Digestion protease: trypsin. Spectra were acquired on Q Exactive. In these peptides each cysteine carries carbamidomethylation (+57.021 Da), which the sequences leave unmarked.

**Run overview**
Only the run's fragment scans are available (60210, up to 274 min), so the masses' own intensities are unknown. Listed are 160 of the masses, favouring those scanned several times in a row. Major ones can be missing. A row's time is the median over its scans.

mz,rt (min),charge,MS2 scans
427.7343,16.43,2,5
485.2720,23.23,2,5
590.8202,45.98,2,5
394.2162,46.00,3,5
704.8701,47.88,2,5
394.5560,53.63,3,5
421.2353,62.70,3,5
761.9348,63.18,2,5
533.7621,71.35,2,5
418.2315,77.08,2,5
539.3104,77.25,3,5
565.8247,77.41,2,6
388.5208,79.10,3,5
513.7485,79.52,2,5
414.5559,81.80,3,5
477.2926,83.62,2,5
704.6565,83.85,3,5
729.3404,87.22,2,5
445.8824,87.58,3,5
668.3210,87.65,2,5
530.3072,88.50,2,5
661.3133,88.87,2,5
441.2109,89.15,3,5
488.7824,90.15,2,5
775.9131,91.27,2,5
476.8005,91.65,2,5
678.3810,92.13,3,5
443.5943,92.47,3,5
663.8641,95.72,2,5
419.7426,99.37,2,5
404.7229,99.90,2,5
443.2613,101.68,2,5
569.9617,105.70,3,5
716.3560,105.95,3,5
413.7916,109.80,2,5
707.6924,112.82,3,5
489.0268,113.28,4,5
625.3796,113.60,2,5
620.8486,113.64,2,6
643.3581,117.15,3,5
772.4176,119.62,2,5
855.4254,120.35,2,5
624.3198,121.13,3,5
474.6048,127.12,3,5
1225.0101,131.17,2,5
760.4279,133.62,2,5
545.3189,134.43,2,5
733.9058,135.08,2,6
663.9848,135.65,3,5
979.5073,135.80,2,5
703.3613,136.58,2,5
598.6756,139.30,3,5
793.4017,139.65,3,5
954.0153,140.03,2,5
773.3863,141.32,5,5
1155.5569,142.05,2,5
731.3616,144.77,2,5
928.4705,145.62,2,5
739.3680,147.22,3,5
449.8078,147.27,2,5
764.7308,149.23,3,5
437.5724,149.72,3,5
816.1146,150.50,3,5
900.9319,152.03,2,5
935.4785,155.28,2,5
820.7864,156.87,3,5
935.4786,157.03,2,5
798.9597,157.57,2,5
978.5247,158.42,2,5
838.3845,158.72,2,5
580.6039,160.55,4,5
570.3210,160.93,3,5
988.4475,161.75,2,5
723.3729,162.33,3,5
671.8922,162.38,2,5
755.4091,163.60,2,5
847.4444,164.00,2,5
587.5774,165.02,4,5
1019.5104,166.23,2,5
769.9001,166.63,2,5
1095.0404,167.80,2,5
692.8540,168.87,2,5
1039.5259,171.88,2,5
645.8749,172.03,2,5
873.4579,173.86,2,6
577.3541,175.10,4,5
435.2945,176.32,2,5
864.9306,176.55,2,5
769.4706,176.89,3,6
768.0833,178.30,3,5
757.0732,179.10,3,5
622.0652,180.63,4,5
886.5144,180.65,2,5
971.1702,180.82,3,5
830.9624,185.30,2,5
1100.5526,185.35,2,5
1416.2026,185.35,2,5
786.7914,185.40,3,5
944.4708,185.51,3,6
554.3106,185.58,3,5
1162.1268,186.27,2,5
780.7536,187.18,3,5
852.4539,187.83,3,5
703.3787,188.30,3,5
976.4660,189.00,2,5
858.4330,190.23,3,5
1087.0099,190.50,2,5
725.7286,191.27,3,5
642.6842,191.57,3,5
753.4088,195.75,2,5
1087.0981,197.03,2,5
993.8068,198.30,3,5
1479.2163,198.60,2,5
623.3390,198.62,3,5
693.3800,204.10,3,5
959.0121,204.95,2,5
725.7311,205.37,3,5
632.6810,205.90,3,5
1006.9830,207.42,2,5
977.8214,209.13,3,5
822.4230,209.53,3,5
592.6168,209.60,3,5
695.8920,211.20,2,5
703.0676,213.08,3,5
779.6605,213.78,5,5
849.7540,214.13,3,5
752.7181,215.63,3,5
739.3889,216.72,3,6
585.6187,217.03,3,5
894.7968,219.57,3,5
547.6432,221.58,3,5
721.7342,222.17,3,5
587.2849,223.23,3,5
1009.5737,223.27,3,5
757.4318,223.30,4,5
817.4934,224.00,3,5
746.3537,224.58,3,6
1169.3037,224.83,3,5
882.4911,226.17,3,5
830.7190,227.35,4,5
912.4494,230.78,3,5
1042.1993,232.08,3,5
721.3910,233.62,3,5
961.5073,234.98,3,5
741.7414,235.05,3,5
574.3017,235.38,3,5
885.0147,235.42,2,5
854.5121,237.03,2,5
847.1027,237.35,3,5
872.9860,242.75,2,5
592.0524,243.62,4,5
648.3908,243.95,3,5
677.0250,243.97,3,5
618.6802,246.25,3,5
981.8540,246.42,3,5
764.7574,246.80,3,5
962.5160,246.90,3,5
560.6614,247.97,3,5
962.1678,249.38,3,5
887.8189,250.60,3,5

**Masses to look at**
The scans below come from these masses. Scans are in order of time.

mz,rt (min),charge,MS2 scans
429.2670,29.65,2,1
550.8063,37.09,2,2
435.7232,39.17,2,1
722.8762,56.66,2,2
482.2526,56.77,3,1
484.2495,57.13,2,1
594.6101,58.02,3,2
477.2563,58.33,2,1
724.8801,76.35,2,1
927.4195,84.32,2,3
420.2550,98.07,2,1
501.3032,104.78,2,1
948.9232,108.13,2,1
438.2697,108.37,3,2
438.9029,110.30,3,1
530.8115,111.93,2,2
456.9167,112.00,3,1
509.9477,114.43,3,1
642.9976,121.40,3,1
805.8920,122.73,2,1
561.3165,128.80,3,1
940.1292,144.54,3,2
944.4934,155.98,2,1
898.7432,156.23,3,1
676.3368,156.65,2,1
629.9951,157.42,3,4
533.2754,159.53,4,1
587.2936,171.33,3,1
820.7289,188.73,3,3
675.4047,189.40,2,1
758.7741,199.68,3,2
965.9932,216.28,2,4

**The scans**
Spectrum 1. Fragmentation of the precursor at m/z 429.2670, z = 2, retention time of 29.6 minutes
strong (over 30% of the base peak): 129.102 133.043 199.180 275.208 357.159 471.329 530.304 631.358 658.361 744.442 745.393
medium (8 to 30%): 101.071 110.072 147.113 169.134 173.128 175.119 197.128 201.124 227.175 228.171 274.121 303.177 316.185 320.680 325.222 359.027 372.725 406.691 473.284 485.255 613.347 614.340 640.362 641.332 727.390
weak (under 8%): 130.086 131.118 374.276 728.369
Ions assigned: 147.113 -> y1 +K, 275.208 -> y2 +K, 374.276 -> y3 +V, 471.329 -> y4 +P, 631.358 -> y5 +C, 316.185 -> y5 2+, 744.442 -> y6 +L, 372.725 -> y6 2+, 227.175 -> b2 +IL, 129.102 -> y1-H2O, 130.086 -> y1-NH3, 199.180 -> a2, 169.134 -> int(PV-CO), 197.128 -> int(PV), 228.171 -> int(VK), 274.121 -> int(LC), 325.222 -> int(PVK), 357.159 -> int(CPV), 485.255 -> int(CPVK), 133.043 -> imm. C(cam)
Peptide matches: {"ILCPVKK": "very high"}

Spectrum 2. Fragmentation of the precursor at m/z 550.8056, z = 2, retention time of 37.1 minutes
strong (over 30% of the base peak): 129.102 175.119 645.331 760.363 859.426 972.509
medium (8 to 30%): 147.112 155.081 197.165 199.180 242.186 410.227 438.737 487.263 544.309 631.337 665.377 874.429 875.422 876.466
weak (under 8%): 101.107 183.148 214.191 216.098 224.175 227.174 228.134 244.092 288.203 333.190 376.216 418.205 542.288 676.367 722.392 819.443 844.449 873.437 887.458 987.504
Ions assigned: 175.119 -> y1 +R, 418.205 -> y3 +QD, 645.331 -> y5 +NI, 760.363 -> y6 +D, 859.426 -> y7 +V, 972.509 -> y8 +I, 242.186 -> b2 +KI, 224.175 -> b2-H2O, 101.107 -> a1, 214.191 -> a2, 542.288 -> precursor-NH3 2+
Peptide matches: {"KIVDNIQDR": "very high"}

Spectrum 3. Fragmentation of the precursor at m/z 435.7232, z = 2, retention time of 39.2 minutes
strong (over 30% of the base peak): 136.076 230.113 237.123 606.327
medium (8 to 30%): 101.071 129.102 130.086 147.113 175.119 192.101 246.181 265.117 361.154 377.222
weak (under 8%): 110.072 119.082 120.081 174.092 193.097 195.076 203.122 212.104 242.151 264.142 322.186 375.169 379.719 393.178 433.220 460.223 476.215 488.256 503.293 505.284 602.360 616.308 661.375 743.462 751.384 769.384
Ions assigned: 147.113 -> y1 +K, 246.181 -> y2 +V, 377.222 -> y3 +M, 505.284 -> y4 +Q, 606.327 -> y5 +T, 769.384 -> y6 +Y, 265.117 -> b2 +TY, 129.102 -> y1-H2O, 130.086 -> y1-NH3, 488.256 -> y4-NH3, 751.384 -> y6-H2O, 476.215 -> b4-H2O, 237.123 -> a2, 212.104 -> int(TQ-H2O), 230.113 -> int(TQ), 361.154 -> int(TQM), 375.169 -> int(YTQ-H2O), 393.178 -> int(YTQ), 460.223 -> int(TQMV), 101.071 -> imm. Q, 136.076 -> imm. Y
Peptide matches: {"TYTQMVK": "very high"}

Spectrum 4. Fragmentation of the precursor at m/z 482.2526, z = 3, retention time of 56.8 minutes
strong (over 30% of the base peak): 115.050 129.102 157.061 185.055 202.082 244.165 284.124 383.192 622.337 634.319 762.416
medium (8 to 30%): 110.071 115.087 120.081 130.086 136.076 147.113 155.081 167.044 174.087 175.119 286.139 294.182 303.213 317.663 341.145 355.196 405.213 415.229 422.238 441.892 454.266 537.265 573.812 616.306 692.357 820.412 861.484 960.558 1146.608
Ions assigned: 147.113 -> y1 +K, 294.182 -> y2 +F, 422.238 -> y3 +Q, 537.265 -> y4 +D, 634.319 -> y5 +P, 317.663 -> y5 2+, 762.416 -> y6 +K, 861.484 -> y7 +V, 960.558 -> y8 +V, 1146.608 -> y10 +GE, 573.812 -> y10 2+, 622.337 -> y11 2+ +P, 415.229 -> y11 3+, 202.082 -> b2 +SN, 129.102 -> y1-H2O, 130.086 -> y1-NH3, 405.213 -> y3-NH3, 616.306 -> y5-H2O, 185.055 -> b2-NH3, 174.087 -> a2, 155.081 -> int(PG), 284.124 -> int(PGE), 286.139 -> int(GEV), 341.145 -> int(PDQ), 383.192 -> int(PGEV), 120.081 -> imm. F
Peptide matches: {"SNPGEVVKPDQFK": "very high"}

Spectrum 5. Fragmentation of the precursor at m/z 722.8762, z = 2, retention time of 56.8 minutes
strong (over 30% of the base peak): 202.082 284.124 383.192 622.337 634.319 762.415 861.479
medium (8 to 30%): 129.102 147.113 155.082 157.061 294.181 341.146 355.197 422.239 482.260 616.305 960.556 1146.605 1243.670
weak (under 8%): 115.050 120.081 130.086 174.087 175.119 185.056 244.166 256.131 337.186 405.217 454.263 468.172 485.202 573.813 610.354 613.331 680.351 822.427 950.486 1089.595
Same neutral mass as scan 4, in a different charge state and at about the same time. Recurring here: scan 4's y3, y5, y6, y7, y8, y10, y10 2+ and y11 2+.
Ions assigned: 147.113 -> y1 +K, 294.181 -> y2 +F, 422.239 -> y3 +Q, 634.319 -> y5 +PD, 762.415 -> y6 +K, 861.479 -> y7 +V, 960.556 -> y8 +V, 1089.595 -> y9 +E, 1146.605 -> y10 +G, 573.813 -> y10 2+, 1243.670 -> y11 +P, 622.337 -> y11 2+, 202.082 -> b2 +SN, 485.202 -> b5 +PGE, 129.102 -> y1-H2O, 130.086 -> y1-NH3, 405.217 -> y3-NH3, 616.305 -> y5-H2O, 613.331 -> y11-H2O 2+, 185.056 -> b2-NH3, 468.172 -> b5-NH3, 174.087 -> a2, 155.082 -> int(PG), 284.124 -> int(PGE), 341.146 -> int(PDQ), 383.192 -> int(PGEV), 482.260 -> int(PGEVV), 610.354 -> int(PGEVVK), 120.081 -> imm. F
Peptide matches: {"SNPGEVVKPDQFK": "very high"}

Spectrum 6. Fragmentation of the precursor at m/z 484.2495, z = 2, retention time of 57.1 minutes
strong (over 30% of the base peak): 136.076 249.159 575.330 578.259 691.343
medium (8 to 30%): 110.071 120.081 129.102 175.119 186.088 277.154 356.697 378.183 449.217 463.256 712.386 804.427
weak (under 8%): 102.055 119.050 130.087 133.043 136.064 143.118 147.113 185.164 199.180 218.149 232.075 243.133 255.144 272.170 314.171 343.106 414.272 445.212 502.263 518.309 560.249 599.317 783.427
Ions assigned: -
Peptide matches: not identified

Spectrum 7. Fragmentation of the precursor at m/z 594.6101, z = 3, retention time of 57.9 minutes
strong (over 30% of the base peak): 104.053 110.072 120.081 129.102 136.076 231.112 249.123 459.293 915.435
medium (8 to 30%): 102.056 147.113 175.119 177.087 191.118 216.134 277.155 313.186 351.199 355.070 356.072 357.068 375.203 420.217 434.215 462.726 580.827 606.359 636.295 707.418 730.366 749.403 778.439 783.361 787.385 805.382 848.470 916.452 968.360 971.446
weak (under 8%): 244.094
Ions assigned: 147.113 -> y1 +K, 459.293 -> y4 +PSK, 606.359 -> y5 +F, 707.418 -> y6 +T, 778.439 -> y7 +A, 129.102 -> y1-H2O, 102.056 -> a1, 249.123 -> a2, 313.186 -> int(PSK), 104.053 -> imm. M, 110.072 -> imm. H, 120.081 -> imm. F
Peptide matches: {"EFMEDHNTATFPSKK": "high"}

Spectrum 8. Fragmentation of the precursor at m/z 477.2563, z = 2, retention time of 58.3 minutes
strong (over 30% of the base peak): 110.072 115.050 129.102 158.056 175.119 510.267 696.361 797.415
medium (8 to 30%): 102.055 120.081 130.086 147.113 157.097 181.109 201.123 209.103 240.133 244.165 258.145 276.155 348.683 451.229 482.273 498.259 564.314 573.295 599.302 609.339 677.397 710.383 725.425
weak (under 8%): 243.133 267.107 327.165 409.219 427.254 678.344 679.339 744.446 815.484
Ions assigned: 175.119 -> y1 +R, 409.219 -> y3 +FS, 510.267 -> y4 +T, 609.339 -> y5 +V, 696.361 -> y6 +S, 797.415 -> y7 +T, 157.097 -> b2 +GV, 258.145 -> b3 +T, 679.339 -> y6-NH3, 240.133 -> b3-H2O, 327.165 -> b4-H2O, 129.102 -> a2, 201.123 -> int(VT), 120.081 -> imm. F
Peptide matches: {"GVTSVTFSR": "very high"}
Apparently also in the isolation window: HALELLEK [z=2] - 147.113 -> y1, 209.103 -> b2, 276.155 -> y2, 451.229 -> b4, 564.314 -> b5, 677.397 -> b6, 744.446 -> y6, 815.484 -> y7

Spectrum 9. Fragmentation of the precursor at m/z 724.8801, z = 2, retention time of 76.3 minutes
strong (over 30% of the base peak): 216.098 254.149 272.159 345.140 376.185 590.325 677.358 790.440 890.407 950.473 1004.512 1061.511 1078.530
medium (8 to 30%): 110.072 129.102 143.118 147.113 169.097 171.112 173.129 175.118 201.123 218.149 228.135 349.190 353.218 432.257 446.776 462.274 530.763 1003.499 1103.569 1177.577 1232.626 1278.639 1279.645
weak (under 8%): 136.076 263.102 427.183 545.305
Ions assigned: 175.118 -> y1 +R, 432.257 -> y4 +GSL, 590.325 -> y6 +GT, 677.358 -> y7 +S, 790.440 -> y8 +L, 950.473 -> y9 +C, 1078.530 -> y10 +Q, 1278.639 -> y12 +TV, 171.112 -> b2 +VA, 272.159 -> b3 +T, 1061.511 -> y10-NH3, 530.763 -> y10-H2O 2+, 254.149 -> b3-H2O, 353.218 -> b4-H2O, 143.118 -> a2, 173.129 -> int(TV-CO), 201.123 -> int(TV), 216.098 -> int(GTG), 228.135 -> int(VQ), 1279.645 -> y12 13C
Peptide matches: {"VATVQCLSGTGSLR": "very high"}

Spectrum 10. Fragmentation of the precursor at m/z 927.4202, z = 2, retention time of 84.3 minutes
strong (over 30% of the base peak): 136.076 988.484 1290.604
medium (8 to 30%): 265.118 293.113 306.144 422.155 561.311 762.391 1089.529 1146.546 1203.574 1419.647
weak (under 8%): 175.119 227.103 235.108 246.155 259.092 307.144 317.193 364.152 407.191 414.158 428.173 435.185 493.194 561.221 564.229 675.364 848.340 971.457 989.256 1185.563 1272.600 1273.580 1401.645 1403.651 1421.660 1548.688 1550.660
Ions assigned: 175.119 -> y1 +R, 246.155 -> y2 +A, 317.193 -> y3 +A, 561.311 -> y5 +PF, 762.391 -> y7 +SN, 988.484 -> y9 +PE, 1089.529 -> y10 +T, 1146.546 -> y11 +G, 1203.574 -> y12 +G, 1290.604 -> y13 +S, 1419.647 -> y14 +E, 1548.688 -> y15 +E, 306.144 -> b3 +AAY, 435.185 -> b4 +E, 564.229 -> b5 +E, 971.457 -> y9-NH3, 1185.563 -> y12-H2O, 1272.600 -> y13-H2O, 1273.580 -> y13-NH3, 1401.645 -> y14-H2O, 848.340 -> b9-H2O, 407.191 -> a4, 227.103 -> int(PE), 235.108 -> int(AY), 259.092 -> int(EE), 265.118 -> int(YE-CO), 293.113 -> int(YE), 364.152 -> int(AYE), 422.155 -> int(YEE), 428.173 -> int(PESN), 493.194 -> int(AYEE), 136.076 -> imm. Y
Peptide matches: {"AAYEESGGTPESNPFAAR": "very high"}

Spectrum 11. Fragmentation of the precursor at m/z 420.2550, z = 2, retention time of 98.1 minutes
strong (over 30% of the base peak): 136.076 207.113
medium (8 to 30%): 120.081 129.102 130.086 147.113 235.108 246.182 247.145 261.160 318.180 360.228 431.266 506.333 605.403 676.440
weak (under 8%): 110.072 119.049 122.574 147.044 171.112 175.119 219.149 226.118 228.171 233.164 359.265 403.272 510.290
Ions assigned: 147.113 -> y1 +K, 246.182 -> y2 +V, 359.265 -> y3 +L, 506.333 -> y4 +F, 605.403 -> y5 +V, 676.440 -> y6 +A, 235.108 -> b2 +YA, 129.102 -> y1-H2O, 130.086 -> y1-NH3, 228.171 -> y2-H2O, 207.113 -> a2, 171.112 -> int(AV), 219.149 -> int(VF-CO), 233.164 -> int(FL-CO), 247.145 -> int(VF), 261.160 -> int(FL), 318.180 -> int(AVF), 360.228 -> int(VFL), 431.266 -> int(AVFL), 120.081 -> imm. F, 136.076 -> imm. Y
Peptide matches: {"YAVFLVK": "very high"}

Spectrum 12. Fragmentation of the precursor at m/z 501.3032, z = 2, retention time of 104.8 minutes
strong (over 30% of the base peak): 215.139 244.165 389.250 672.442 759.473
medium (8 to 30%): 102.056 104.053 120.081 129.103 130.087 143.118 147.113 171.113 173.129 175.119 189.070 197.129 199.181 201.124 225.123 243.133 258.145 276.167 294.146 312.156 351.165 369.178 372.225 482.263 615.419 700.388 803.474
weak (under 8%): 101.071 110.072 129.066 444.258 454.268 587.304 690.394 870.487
Ions assigned: 175.119 -> y1 +R, 276.167 -> y2 +T, 389.250 -> y3 +L, 615.419 -> y5 +LI, 672.442 -> y6 +G, 759.473 -> y7 +S, 243.133 -> b2 +EL, 372.225 -> y3-NH3, 225.123 -> b2-H2O, 312.156 -> b3-H2O, 369.178 -> b4-H2O, 482.263 -> b5-H2O, 102.056 -> a1, 215.139 -> a2, 143.118 -> int(GL-CO), 171.113 -> int(GL), 173.129 -> int(LS-CO), 201.124 -> int(LS), 258.145 -> int(LSG)
Peptide matches: {"ELSGLILTR": "high"}

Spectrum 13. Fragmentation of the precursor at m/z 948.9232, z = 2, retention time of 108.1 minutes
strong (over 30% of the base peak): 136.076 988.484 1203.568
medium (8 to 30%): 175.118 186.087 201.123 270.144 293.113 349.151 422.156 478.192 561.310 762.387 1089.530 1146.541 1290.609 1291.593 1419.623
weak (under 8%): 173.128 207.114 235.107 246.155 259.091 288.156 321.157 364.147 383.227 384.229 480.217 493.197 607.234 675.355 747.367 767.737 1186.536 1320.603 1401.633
Compared with scan 10, the neutral mass is about 43.01 Da heavier. The peaks in common include that scan's y2, y5, y7, y9, y10, y11, y12 and y13. Shifted by that mass: that scan's b3 to 349.151, b4 to 478.192, b5 to 607.234.
Ions assigned: 175.118 -> y1 +R, 246.155 -> y2 +A, 561.310 -> y5 +PFA, 675.355 -> y6 +N, 762.387 -> y7 +S, 988.484 -> y9 +PE, 1089.530 -> y10 +T, 1146.541 -> y11 +G, 1203.568 -> y12 +G, 1290.609 -> y13 +S, 186.087 -> b2 +(carb)-AA, 349.151 -> b3 +Y, 478.192 -> b4 +E, 607.234 -> b5 +E, 1186.536 -> y12-NH3, 1401.633 -> y14-H2O, 321.157 -> a3, 207.114 -> int(AY-CO), 235.107 -> int(AY), 259.091 -> int(EE), 293.113 -> int(YE), 364.147 -> int(AYE), 422.156 -> int(YEE), 136.076 -> imm. Y
Peptide matches: {"(carb)-AAYEESGGTPESNPFAAR": "high"}

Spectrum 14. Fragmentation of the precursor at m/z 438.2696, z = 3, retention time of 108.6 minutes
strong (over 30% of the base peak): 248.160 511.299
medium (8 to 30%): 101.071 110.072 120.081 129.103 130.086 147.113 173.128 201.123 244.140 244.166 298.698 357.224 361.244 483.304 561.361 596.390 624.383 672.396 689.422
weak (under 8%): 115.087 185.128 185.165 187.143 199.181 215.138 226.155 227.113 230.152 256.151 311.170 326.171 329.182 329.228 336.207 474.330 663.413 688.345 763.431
Ions assigned: 147.113 -> y1 +K, 248.160 -> y2 +T, 361.244 -> y3 +I, 474.330 -> y4 +L, 561.361 -> y5 +S, 689.422 -> y6 +Q, 244.140 -> b2 +SR, 357.224 -> b3 +I, 511.299 -> b5 +PG, 256.151 -> b5 2+, 624.383 -> b6 +L, 129.103 -> y1-H2O, 130.086 -> y1-NH3, 230.152 -> y2-H2O, 672.396 -> y6-NH3, 336.207 -> y6-H2O 2+, 227.113 -> b2-NH3, 329.228 -> a3, 483.304 -> a5, 596.390 -> a6, 173.128 -> int(SL-CO), 187.143 -> int(IT-CO), 201.123 -> int(SL), 215.138 -> int(IT), 311.170 -> int(LQS-H2O), 329.182 -> int(LQS), 101.071 -> imm. Q
Peptide matches: {"SRIPGLQSLITK": "very high"}

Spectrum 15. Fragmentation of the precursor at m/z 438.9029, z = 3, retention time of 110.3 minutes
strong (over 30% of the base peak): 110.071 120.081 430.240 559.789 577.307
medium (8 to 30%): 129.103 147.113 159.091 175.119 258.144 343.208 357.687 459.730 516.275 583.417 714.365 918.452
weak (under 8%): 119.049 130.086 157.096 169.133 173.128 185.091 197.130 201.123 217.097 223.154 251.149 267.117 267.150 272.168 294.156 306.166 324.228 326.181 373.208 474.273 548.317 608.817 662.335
Ions assigned: 175.119 -> y1 +R, 343.208 -> y3 +PA, 430.240 -> y4 +S, 577.307 -> y5 +F, 714.365 -> y6 +H, 357.687 -> y6 2+, 918.452 -> y8 +GF, 459.730 -> y8 2+, 516.275 -> y9 2+ +L, 559.789 -> y10 2+ +S, 197.130 -> b2 +VP, 326.181 -> y3-NH3, 169.133 -> a2, 157.096 -> int(PS-CO), 173.128 -> int(SL-CO), 185.091 -> int(PS), 201.123 -> int(SL), 258.144 -> int(SLG), 110.071 -> imm. H, 120.081 -> imm. F
Peptide matches: {"VPSLGFHFSPAR": "very high"}

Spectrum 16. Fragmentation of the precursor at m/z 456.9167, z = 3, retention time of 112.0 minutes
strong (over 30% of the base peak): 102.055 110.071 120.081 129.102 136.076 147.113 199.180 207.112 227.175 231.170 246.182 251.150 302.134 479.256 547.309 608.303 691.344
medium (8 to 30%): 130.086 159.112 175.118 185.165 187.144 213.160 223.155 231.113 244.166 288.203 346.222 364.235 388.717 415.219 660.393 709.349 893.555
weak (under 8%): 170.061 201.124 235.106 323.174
Ions assigned: 147.113 -> y1 +K, 246.182 -> y2 +V, 547.309 -> y5 +SDV, 660.393 -> y6 +I, 251.150 -> b2 +HL, 364.235 -> b3 +L, 479.256 -> b4 +D, 608.303 -> b5 +E, 709.349 -> b6 +T, 129.102 -> y1-H2O, 130.086 -> y1-NH3, 346.222 -> b3-H2O, 691.344 -> b6-H2O, 223.155 -> a2, 199.180 -> int(LL-CO), 201.124 -> int(IS), 227.175 -> int(LL), 302.134 -> int(SDV), 415.219 -> int(ISDV), 102.055 -> imm. E, 110.071 -> imm. H
Peptide matches: {"HLLDETISDVVK": "very high"}

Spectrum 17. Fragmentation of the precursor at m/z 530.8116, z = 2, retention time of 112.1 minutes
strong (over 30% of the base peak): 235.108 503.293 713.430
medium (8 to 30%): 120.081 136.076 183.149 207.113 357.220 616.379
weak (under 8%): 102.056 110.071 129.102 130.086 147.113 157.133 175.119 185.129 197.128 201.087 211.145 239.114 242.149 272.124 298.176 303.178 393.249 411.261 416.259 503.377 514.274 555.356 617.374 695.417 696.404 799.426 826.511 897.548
Ions assigned: 175.119 -> y1 +R, 303.178 -> y3 +AG, 416.259 -> y4 +I, 503.293 -> y5 +S, 616.379 -> y6 +I, 713.430 -> y7 +P, 357.220 -> y7 2+, 826.511 -> y8 +I, 897.548 -> y9 +A, 235.108 -> b2 +YA, 695.417 -> y7-H2O, 696.404 -> y7-NH3, 207.113 -> a2, 157.133 -> int(AI-CO), 183.149 -> int(IP-CO), 185.129 -> int(AI), 211.145 -> int(IP), 242.149 -> int(IAG), 298.176 -> int(PIS), 411.261 -> int(IPIS), 136.076 -> imm. Y
Peptide matches: {"YAIPISIAGR": "moderate", "YAIPISLAGR": "very low"}
Leucine and isoleucine cannot be told apart here.

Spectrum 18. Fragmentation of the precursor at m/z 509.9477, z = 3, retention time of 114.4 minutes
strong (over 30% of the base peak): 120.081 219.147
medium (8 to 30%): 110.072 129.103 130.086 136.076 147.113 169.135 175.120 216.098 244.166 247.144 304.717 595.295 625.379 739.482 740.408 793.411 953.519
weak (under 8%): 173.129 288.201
Ions assigned: 175.120 -> y1 +R, 288.201 -> y2 +L, 625.379 -> y5 +SLH, 740.408 -> y6 +D, 953.519 -> y8 +NV, 247.144 -> b2 +FV, 219.147 -> a2, 216.098 -> int(SQ), 110.072 -> imm. H, 120.081 -> imm. F
Peptide matches: {"FVISQNVDSLHLR": "high"}

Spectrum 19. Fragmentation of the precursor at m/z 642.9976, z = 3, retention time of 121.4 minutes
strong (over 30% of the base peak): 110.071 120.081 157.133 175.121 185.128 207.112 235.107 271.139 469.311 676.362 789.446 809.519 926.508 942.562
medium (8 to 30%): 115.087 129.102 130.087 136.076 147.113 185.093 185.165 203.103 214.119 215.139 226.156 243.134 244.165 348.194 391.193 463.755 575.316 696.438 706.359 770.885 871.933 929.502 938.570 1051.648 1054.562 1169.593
Ions assigned: 175.121 -> y1 +R, 391.193 -> y3 +SE, 575.316 -> y5 +AI, 676.362 -> y6 +T, 789.446 -> y7 +L, 926.508 -> y8 +H, 463.755 -> y8 2+, 1054.562 -> y9 +Q, 1169.593 -> y10 +D, 706.359 -> y12 2+ +EI, 770.885 -> y13 2+ +E, 871.933 -> y15 2+ +TT, 185.128 -> b2 +AL, 157.133 -> a2, 185.093 -> int(TT-H2O), 203.103 -> int(TT), 215.139 -> int(LT), 243.134 -> int(EI), 110.071 -> imm. H
Peptide matches: {"ALTTEEIDQHLTAISER": "very high"}
Apparently also in the isolation window: SFLELNLPKPK [z=2] - 147.113 -> y1, 235.107 -> b2, 244.165 -> y2, 348.194 -> b3, 469.311 -> y4, 696.438 -> y6, 809.519 -> y7, 938.570 -> y8, 1051.648 -> y9

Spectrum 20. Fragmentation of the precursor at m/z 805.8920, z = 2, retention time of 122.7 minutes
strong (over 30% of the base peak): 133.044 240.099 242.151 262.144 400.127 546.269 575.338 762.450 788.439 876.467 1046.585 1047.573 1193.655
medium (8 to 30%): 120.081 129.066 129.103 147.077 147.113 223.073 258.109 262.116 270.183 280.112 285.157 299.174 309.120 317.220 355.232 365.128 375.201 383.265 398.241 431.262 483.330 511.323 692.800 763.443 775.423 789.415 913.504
Ions assigned: 147.113 -> y1 +K, 262.144 -> y2 +D, 575.338 -> y5 +TLV, 775.423 -> y7 +AE, 876.467 -> y8 +T, 1046.585 -> y10 +GL, 1193.655 -> y11 +F, 258.109 -> b2 +EQ, 129.103 -> y1-H2O, 240.099 -> b2-H2O, 400.127 -> b3-H2O, 365.128 -> int(CFG), 120.081 -> imm. F, 133.044 -> imm. C(cam)
Peptide matches: {"EQCFGLTAETLVDK": "very high"}

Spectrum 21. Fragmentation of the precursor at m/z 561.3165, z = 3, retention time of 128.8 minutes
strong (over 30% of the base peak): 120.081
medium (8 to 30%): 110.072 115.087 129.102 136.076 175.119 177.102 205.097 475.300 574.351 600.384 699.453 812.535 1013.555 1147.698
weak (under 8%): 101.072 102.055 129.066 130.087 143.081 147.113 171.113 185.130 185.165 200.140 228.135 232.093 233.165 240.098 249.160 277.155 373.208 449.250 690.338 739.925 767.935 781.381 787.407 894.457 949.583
Ions assigned: 175.119 -> y1 +R, 600.384 -> y6, 699.453 -> y7 +V, 812.535 -> y8 +L, 949.583 -> y9 +H, 475.300 -> y9 2+, 1147.698 -> y11 +PT, 574.351 -> y11 2+, 767.935 -> y16 2+, 205.097 -> b2 +FG, 177.102 -> a2, 101.072 -> int(GA-CO), 115.087 -> int(AA-CO), 129.066 -> int(GA), 143.081 -> int(AA), 185.130 -> int(AL), 228.135 -> int(VGA), 232.093 -> int(SGS), 449.250 -> int(PTHL), 110.072 -> imm. H, 120.081 -> imm. F
Peptide matches: {"FGSGSVPTHLVGAALLR": "very high"}

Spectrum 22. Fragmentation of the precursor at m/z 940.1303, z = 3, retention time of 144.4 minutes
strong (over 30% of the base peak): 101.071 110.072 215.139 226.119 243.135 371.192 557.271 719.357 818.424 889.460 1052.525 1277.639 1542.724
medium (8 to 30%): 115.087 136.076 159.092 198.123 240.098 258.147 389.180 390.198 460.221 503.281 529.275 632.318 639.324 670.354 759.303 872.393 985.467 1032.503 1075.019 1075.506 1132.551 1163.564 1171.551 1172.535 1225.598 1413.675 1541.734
Ions assigned: 390.198 -> y3 +NEK, 503.281 -> y4 +L, 632.318 -> y5 +E, 719.357 -> y6 +S, 818.424 -> y7 +V, 889.460 -> y8 +A, 1052.525 -> y9 +Y, 1277.639 -> y11 +PQ, 639.324 -> y11 2+, 1075.019 -> y18 2+, 243.135 -> b2 +LE, 371.192 -> b3 +Q, 557.271 -> b4 +W, 670.354 -> b5 +L, 1413.675 -> b11, 1541.734 -> b12 +Q, 258.147 -> y2-H2O, 215.139 -> a2, 529.275 -> a4, 198.123 -> int(QP-CO), 226.119 -> int(QP), 389.180 -> int(YQP), 460.221 -> int(PQYA), 101.071 -> imm. Q, 110.072 -> imm. H, 136.076 -> imm. Y, 159.092 -> imm. W, 1542.724 -> b12 13C
Peptide matches: {"LEQWLIENHSYQPQYAVSELNEK": "very high"}

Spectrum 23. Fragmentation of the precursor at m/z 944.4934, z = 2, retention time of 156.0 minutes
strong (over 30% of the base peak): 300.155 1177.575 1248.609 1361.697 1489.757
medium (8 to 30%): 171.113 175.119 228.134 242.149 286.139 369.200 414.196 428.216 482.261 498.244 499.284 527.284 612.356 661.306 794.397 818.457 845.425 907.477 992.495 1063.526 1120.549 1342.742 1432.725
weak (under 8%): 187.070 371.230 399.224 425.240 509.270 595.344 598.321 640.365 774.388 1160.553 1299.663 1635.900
Ions assigned: 175.119 -> y1 +R, 369.200 -> y3 +GH, 498.244 -> y4 +E, 661.306 -> y5 +Y, 774.388 -> y6 +L, 845.425 -> y7 +A, 992.495 -> y8 +F, 1063.526 -> y9 +A, 1120.549 -> y10 +G, 1177.575 -> y11 +G, 1248.609 -> y12 +A, 1361.697 -> y13 +L, 1432.725 -> y14 +A, 1489.757 -> y15 +G, 171.113 -> b2 +LG, 300.155 -> b3 +E, 399.224 -> b4 +V, 527.284 -> b6 +GA, 640.365 -> b7 +L, 1160.553 -> y11-NH3, 509.270 -> b6-H2O, 371.230 -> a4, 499.284 -> a6, 187.070 -> int(GE), 228.134 -> int(VGA), 242.149 -> int(GAL), 286.139 -> int(GEV)
Peptide matches: {"LGEVGALAGGAFALYEGHR": "very high"}

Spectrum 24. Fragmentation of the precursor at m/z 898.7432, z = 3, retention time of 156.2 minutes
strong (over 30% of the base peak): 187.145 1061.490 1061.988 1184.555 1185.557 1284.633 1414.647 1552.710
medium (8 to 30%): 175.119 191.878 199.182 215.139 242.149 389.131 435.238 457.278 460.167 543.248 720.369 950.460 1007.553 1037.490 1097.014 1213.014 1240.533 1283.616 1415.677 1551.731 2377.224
Ions assigned: 175.119 -> y1 +R, 435.238 -> y3 +PY, 950.460 -> y8, 1037.490 -> y9 +S, 1184.555 -> y10 +F, 1283.616 -> y11 +V, 1414.647 -> y12 +M, 1551.731 -> y13 +H, 1061.490 -> y18 2+, 1097.014 -> y19 2+ +A, 1240.533 -> y22 2+ +GDD, 215.139 -> b2 +IT, 187.145 -> a2, 389.131 -> int(TGDD), 1061.988 -> y18 2+ 13C, 1185.557 -> y10 13C
Peptide matches: {"ITGDDAPGETWHMVFSTDGEIPYR": "high"}

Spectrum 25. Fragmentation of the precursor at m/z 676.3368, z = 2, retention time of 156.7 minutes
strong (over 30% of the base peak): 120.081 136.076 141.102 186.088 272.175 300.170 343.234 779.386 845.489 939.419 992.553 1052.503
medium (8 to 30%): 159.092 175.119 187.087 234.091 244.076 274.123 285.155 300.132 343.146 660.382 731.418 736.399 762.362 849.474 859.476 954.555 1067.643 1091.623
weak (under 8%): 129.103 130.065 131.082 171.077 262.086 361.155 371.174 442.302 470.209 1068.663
Ions assigned: 175.119 -> y1 +R, 779.386 -> y6, 939.419 -> y7 +C, 470.209 -> y7 2+, 1052.503 -> y8 +I, 300.170 -> b2 +IW, 762.362 -> y6-NH3, 272.175 -> a2, 274.123 -> int(IC), 371.174 -> int(ICP), 120.081 -> imm. F, 159.092 -> imm. W
Peptide matches: {"IWICPLCFSR": "high"}

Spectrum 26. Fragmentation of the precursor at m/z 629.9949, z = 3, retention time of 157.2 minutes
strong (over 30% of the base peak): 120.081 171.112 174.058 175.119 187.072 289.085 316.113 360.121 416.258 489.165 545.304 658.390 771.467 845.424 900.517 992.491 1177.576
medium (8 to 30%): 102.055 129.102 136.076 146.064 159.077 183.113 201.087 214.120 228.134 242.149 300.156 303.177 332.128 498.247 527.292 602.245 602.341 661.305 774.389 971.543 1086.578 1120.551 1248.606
The same neutral mass as scan 23, at another charge. Recurring here: that scan's y4, y5, y6, y7, y8, y10, y11 and y12.
Ions assigned: 175.119 -> y1 +R, 498.247 -> y4 +EGH, 661.305 -> y5 +Y, 774.389 -> y6 +L, 845.424 -> y7 +A, 992.491 -> y8 +F, 1120.551 -> y10 +GA, 1177.576 -> y11 +G, 1248.606 -> y12 +A, 171.112 -> b2 +LG, 300.156 -> b3 +E, 228.134 -> int(VGA), 242.149 -> int(GAL), 102.055 -> imm. E, 120.081 -> imm. F, 136.076 -> imm. Y
Peptide matches: {"LGEVGALAGGAFALYEGHR": "very high"}

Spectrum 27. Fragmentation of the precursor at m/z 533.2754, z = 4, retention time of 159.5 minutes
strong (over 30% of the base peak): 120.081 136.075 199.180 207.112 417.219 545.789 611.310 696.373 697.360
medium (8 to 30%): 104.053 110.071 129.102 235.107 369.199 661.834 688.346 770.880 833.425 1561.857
Ions assigned: 369.199 -> y3 +HGR, 696.373 -> y6 +DVL, 833.425 -> y7 +H, 417.219 -> y7 2+, 545.789 -> y10 2+ +GSL, 611.310 -> y11 2+ +M, 661.834 -> y12 2+ +T, 697.360 -> y13 2+ +A, 770.880 -> y14 2+ +F, 688.346 -> y13-H2O 2+, 199.180 -> a2, 207.112 -> int(AY-CO), 235.107 -> int(AY), 104.053 -> imm. M, 110.071 -> imm. H, 120.081 -> imm. F, 136.075 -> imm. Y
Peptide matches: {"ILAYEFATMGSLHDVLHGR": "high"}

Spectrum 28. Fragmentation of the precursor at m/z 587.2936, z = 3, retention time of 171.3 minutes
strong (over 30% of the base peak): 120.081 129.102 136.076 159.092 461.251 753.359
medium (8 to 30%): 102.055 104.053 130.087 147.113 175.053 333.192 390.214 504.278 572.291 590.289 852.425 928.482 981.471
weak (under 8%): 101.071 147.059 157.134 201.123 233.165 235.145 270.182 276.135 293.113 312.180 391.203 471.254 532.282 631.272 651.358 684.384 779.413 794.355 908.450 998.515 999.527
Ions assigned: 147.113 -> y1 +K, 333.192 -> y2 +W, 390.214 -> y3 +G, 461.251 -> y4 +A, 590.289 -> y5 +E, 753.359 -> y6 +Y, 852.425 -> y7 +V, 981.471 -> y8 +E, 391.203 -> b3 +FKD, 504.278 -> b4 +I, 651.358 -> b5 +F, 779.413 -> b6 +Q, 908.450 -> b7 +E, 129.102 -> y1-H2O, 130.087 -> y1-NH3, 572.291 -> y5-H2O, 276.135 -> int(FQ), 293.113 -> int(YE), 101.071 -> imm. Q, 102.055 -> imm. E, 120.081 -> imm. F, 136.076 -> imm. Y, 159.092 -> imm. W
Peptide matches: {"FKDIFQEVYEAGWK": "very high"}

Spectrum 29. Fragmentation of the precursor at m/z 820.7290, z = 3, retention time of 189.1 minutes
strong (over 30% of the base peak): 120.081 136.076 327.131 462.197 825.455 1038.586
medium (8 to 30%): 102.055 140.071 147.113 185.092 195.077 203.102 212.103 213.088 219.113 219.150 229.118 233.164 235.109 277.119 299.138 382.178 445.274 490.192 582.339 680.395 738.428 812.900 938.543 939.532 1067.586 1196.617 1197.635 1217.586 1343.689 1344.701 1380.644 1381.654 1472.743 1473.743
Ions assigned: 147.113 -> y1 +K, 445.274 -> y4 +NAL, 582.339 -> y5 +H, 738.428 -> y7 +GV, 825.455 -> y8 +S, 938.543 -> y9 +L, 1067.586 -> y10 +E, 1196.617 -> y11 +E, 1343.689 -> y12 +F, 1472.743 -> y13 +E, 213.088 -> b2-H2O, 327.131 -> b4-H2O, 490.192 -> b5-H2O, 102.055 -> a1, 203.102 -> a2, 219.113 -> int(AF), 229.118 -> int(VE), 235.109 -> int(YA), 277.119 -> int(EF), 382.178 -> int(YAF), 120.081 -> imm. F, 136.076 -> imm. Y, 1344.701 -> y12 13C, 1473.743 -> y13 13C
Peptide matches: {"ETGGYYAFVEFEELSGVHNALK": "high"}

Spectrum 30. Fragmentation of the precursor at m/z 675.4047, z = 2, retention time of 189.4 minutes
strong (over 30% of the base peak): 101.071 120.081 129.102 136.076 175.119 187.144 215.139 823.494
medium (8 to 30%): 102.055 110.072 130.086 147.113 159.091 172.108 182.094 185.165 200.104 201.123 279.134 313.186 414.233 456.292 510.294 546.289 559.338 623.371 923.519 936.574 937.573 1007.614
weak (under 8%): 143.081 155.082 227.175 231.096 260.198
Ions assigned: 147.113 -> y1 +K, 260.198 -> y2 +L, 510.294 -> y4 +SY, 623.371 -> y5 +L, 823.494 -> y7 +SL, 936.574 -> y8 +I, 1007.614 -> y9 +A, 215.139 -> b2 +TL, 414.233 -> b4 +QA, 129.102 -> y1-H2O, 130.086 -> y1-NH3, 559.338 -> y10-H2O 2+, 187.144 -> a2, 172.108 -> int(QA-CO), 200.104 -> int(QA), 201.123 -> int(IS), 227.175 -> int(LL), 313.186 -> int(LQA), 101.071 -> imm. Q, 136.076 -> imm. Y, 937.573 -> y8 13C
Peptide matches: {"TLQAISLLSYLK": "very high"}

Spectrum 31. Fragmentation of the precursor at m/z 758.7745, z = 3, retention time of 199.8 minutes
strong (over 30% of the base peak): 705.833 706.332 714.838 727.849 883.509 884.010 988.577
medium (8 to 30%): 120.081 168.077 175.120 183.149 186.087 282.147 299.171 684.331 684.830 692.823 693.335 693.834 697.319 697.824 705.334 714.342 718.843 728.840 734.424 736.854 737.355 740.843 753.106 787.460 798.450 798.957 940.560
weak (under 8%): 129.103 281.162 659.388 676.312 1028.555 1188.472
Ions assigned: 175.120 -> y1 +R, 1028.555 -> y9, 734.424 -> y13 2+, 798.450 -> y14 2+ +Q, 883.509 -> y16 2+ +GL, 988.577 -> y18 2+ +PI, 659.388 -> y18 3+, 186.087 -> b2 +QG, 299.171 -> b3 +L, 168.077 -> b2-H2O, 281.162 -> b3-H2O, 282.147 -> b3-NH3, 753.106 -> precursor-NH3 3+, 798.957 -> y14 2+ 13C, 884.010 -> y16 2+ 13C
Peptide matches: {"QGLPIGLQLIGRPWGEASLLR": "high"}

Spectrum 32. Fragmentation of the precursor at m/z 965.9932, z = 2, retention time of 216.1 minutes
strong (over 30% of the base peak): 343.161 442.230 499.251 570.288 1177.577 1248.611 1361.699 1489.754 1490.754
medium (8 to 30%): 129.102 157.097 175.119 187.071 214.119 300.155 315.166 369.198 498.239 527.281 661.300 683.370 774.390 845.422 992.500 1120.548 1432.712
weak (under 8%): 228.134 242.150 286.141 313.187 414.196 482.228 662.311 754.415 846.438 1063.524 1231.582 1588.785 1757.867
Against scan 23, the neutral mass is about 43.00 Da heavier. The peaks in common include scan 23's y7, y8, y9, y10, y11, y12, y13 and y15. Moved by the same mass: that scan's b2 to 214.119, b3 to 343.161, b4 to 442.230, b6 to 570.288, b7 to 683.370.
Ions assigned: 175.119 -> y1 +R, 369.198 -> y3 +GH, 498.239 -> y4 +E, 661.300 -> y5 +Y, 774.390 -> y6 +L, 845.422 -> y7 +A, 992.500 -> y8 +F, 1063.524 -> y9 +A, 1120.548 -> y10 +G, 1177.577 -> y11 +G, 1248.611 -> y12 +A, 1361.699 -> y13 +L, 1489.754 -> y15 +GA, 157.097 -> b1 +(carb)-L, 214.119 -> b2 +G, 343.161 -> b3 +E, 442.230 -> b4 +V, 499.251 -> b5 +G, 570.288 -> b6 +A, 683.370 -> b7 +L, 754.415 -> b8 +A, 1231.582 -> y12-NH3, 1757.867 -> y18-NH3, 129.102 -> a1, 315.166 -> a3, 187.071 -> int(GE), 228.134 -> int(VGA), 242.150 -> int(GAL), 286.141 -> int(GEV), 313.187 -> int(GALA), 1490.754 -> y15 13C
Peptide matches: {"(carb)-LGEVGALAGGAFALYEGHR": "high"}

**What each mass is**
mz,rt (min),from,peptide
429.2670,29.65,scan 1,ILCPVKK
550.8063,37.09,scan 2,KIVDNIQDR
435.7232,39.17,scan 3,TYTQMVK
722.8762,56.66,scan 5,SNPGEVVKPDQFK
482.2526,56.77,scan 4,SNPGEVVKPDQFK
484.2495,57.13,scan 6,not assigned
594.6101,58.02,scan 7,EFMEDHNTATFPSKK
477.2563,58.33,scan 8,GVTSVTFSR
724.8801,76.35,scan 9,VATVQCLSGTGSLR
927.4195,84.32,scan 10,AAYEESGGTPESNPFAAR
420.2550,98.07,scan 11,YAVFLVK
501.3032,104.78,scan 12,ELSGLILTR
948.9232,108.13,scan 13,(carb)-AAYEESGGTPESNPFAAR
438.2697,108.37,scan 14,SRIPGLQSLITK
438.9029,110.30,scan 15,VPSLGFHFSPAR
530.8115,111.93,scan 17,YAIPISIAGR (I or L uncertain)
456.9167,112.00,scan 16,HLLDETISDVVK
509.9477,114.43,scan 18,FVISQNVDSLHLR
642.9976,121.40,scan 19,ALTTEEIDQHLTAISER
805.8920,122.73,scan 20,EQCFGLTAETLVDK
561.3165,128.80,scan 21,FGSGSVPTHLVGAALLR
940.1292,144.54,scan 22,LEQWLIENHSYQPQYAVSELNEK
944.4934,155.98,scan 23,LGEVGALAGGAFALYEGHR
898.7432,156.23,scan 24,ITGDDAPGETWHMVFSTDGEIPYR
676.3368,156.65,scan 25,IWICPLCFSR
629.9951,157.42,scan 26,LGEVGALAGGAFALYEGHR
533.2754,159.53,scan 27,ILAYEFATMGSLHDVLHGR
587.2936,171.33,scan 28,FKDIFQEVYEAGWK
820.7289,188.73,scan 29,ETGGYYAFVEFEELSGVHNALK
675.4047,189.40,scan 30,TLQAISLLSYLK
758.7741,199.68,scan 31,QGLPIGLQLIGRPWGEASLLR
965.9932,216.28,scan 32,(carb)-LGEVGALAGGAFALYEGHR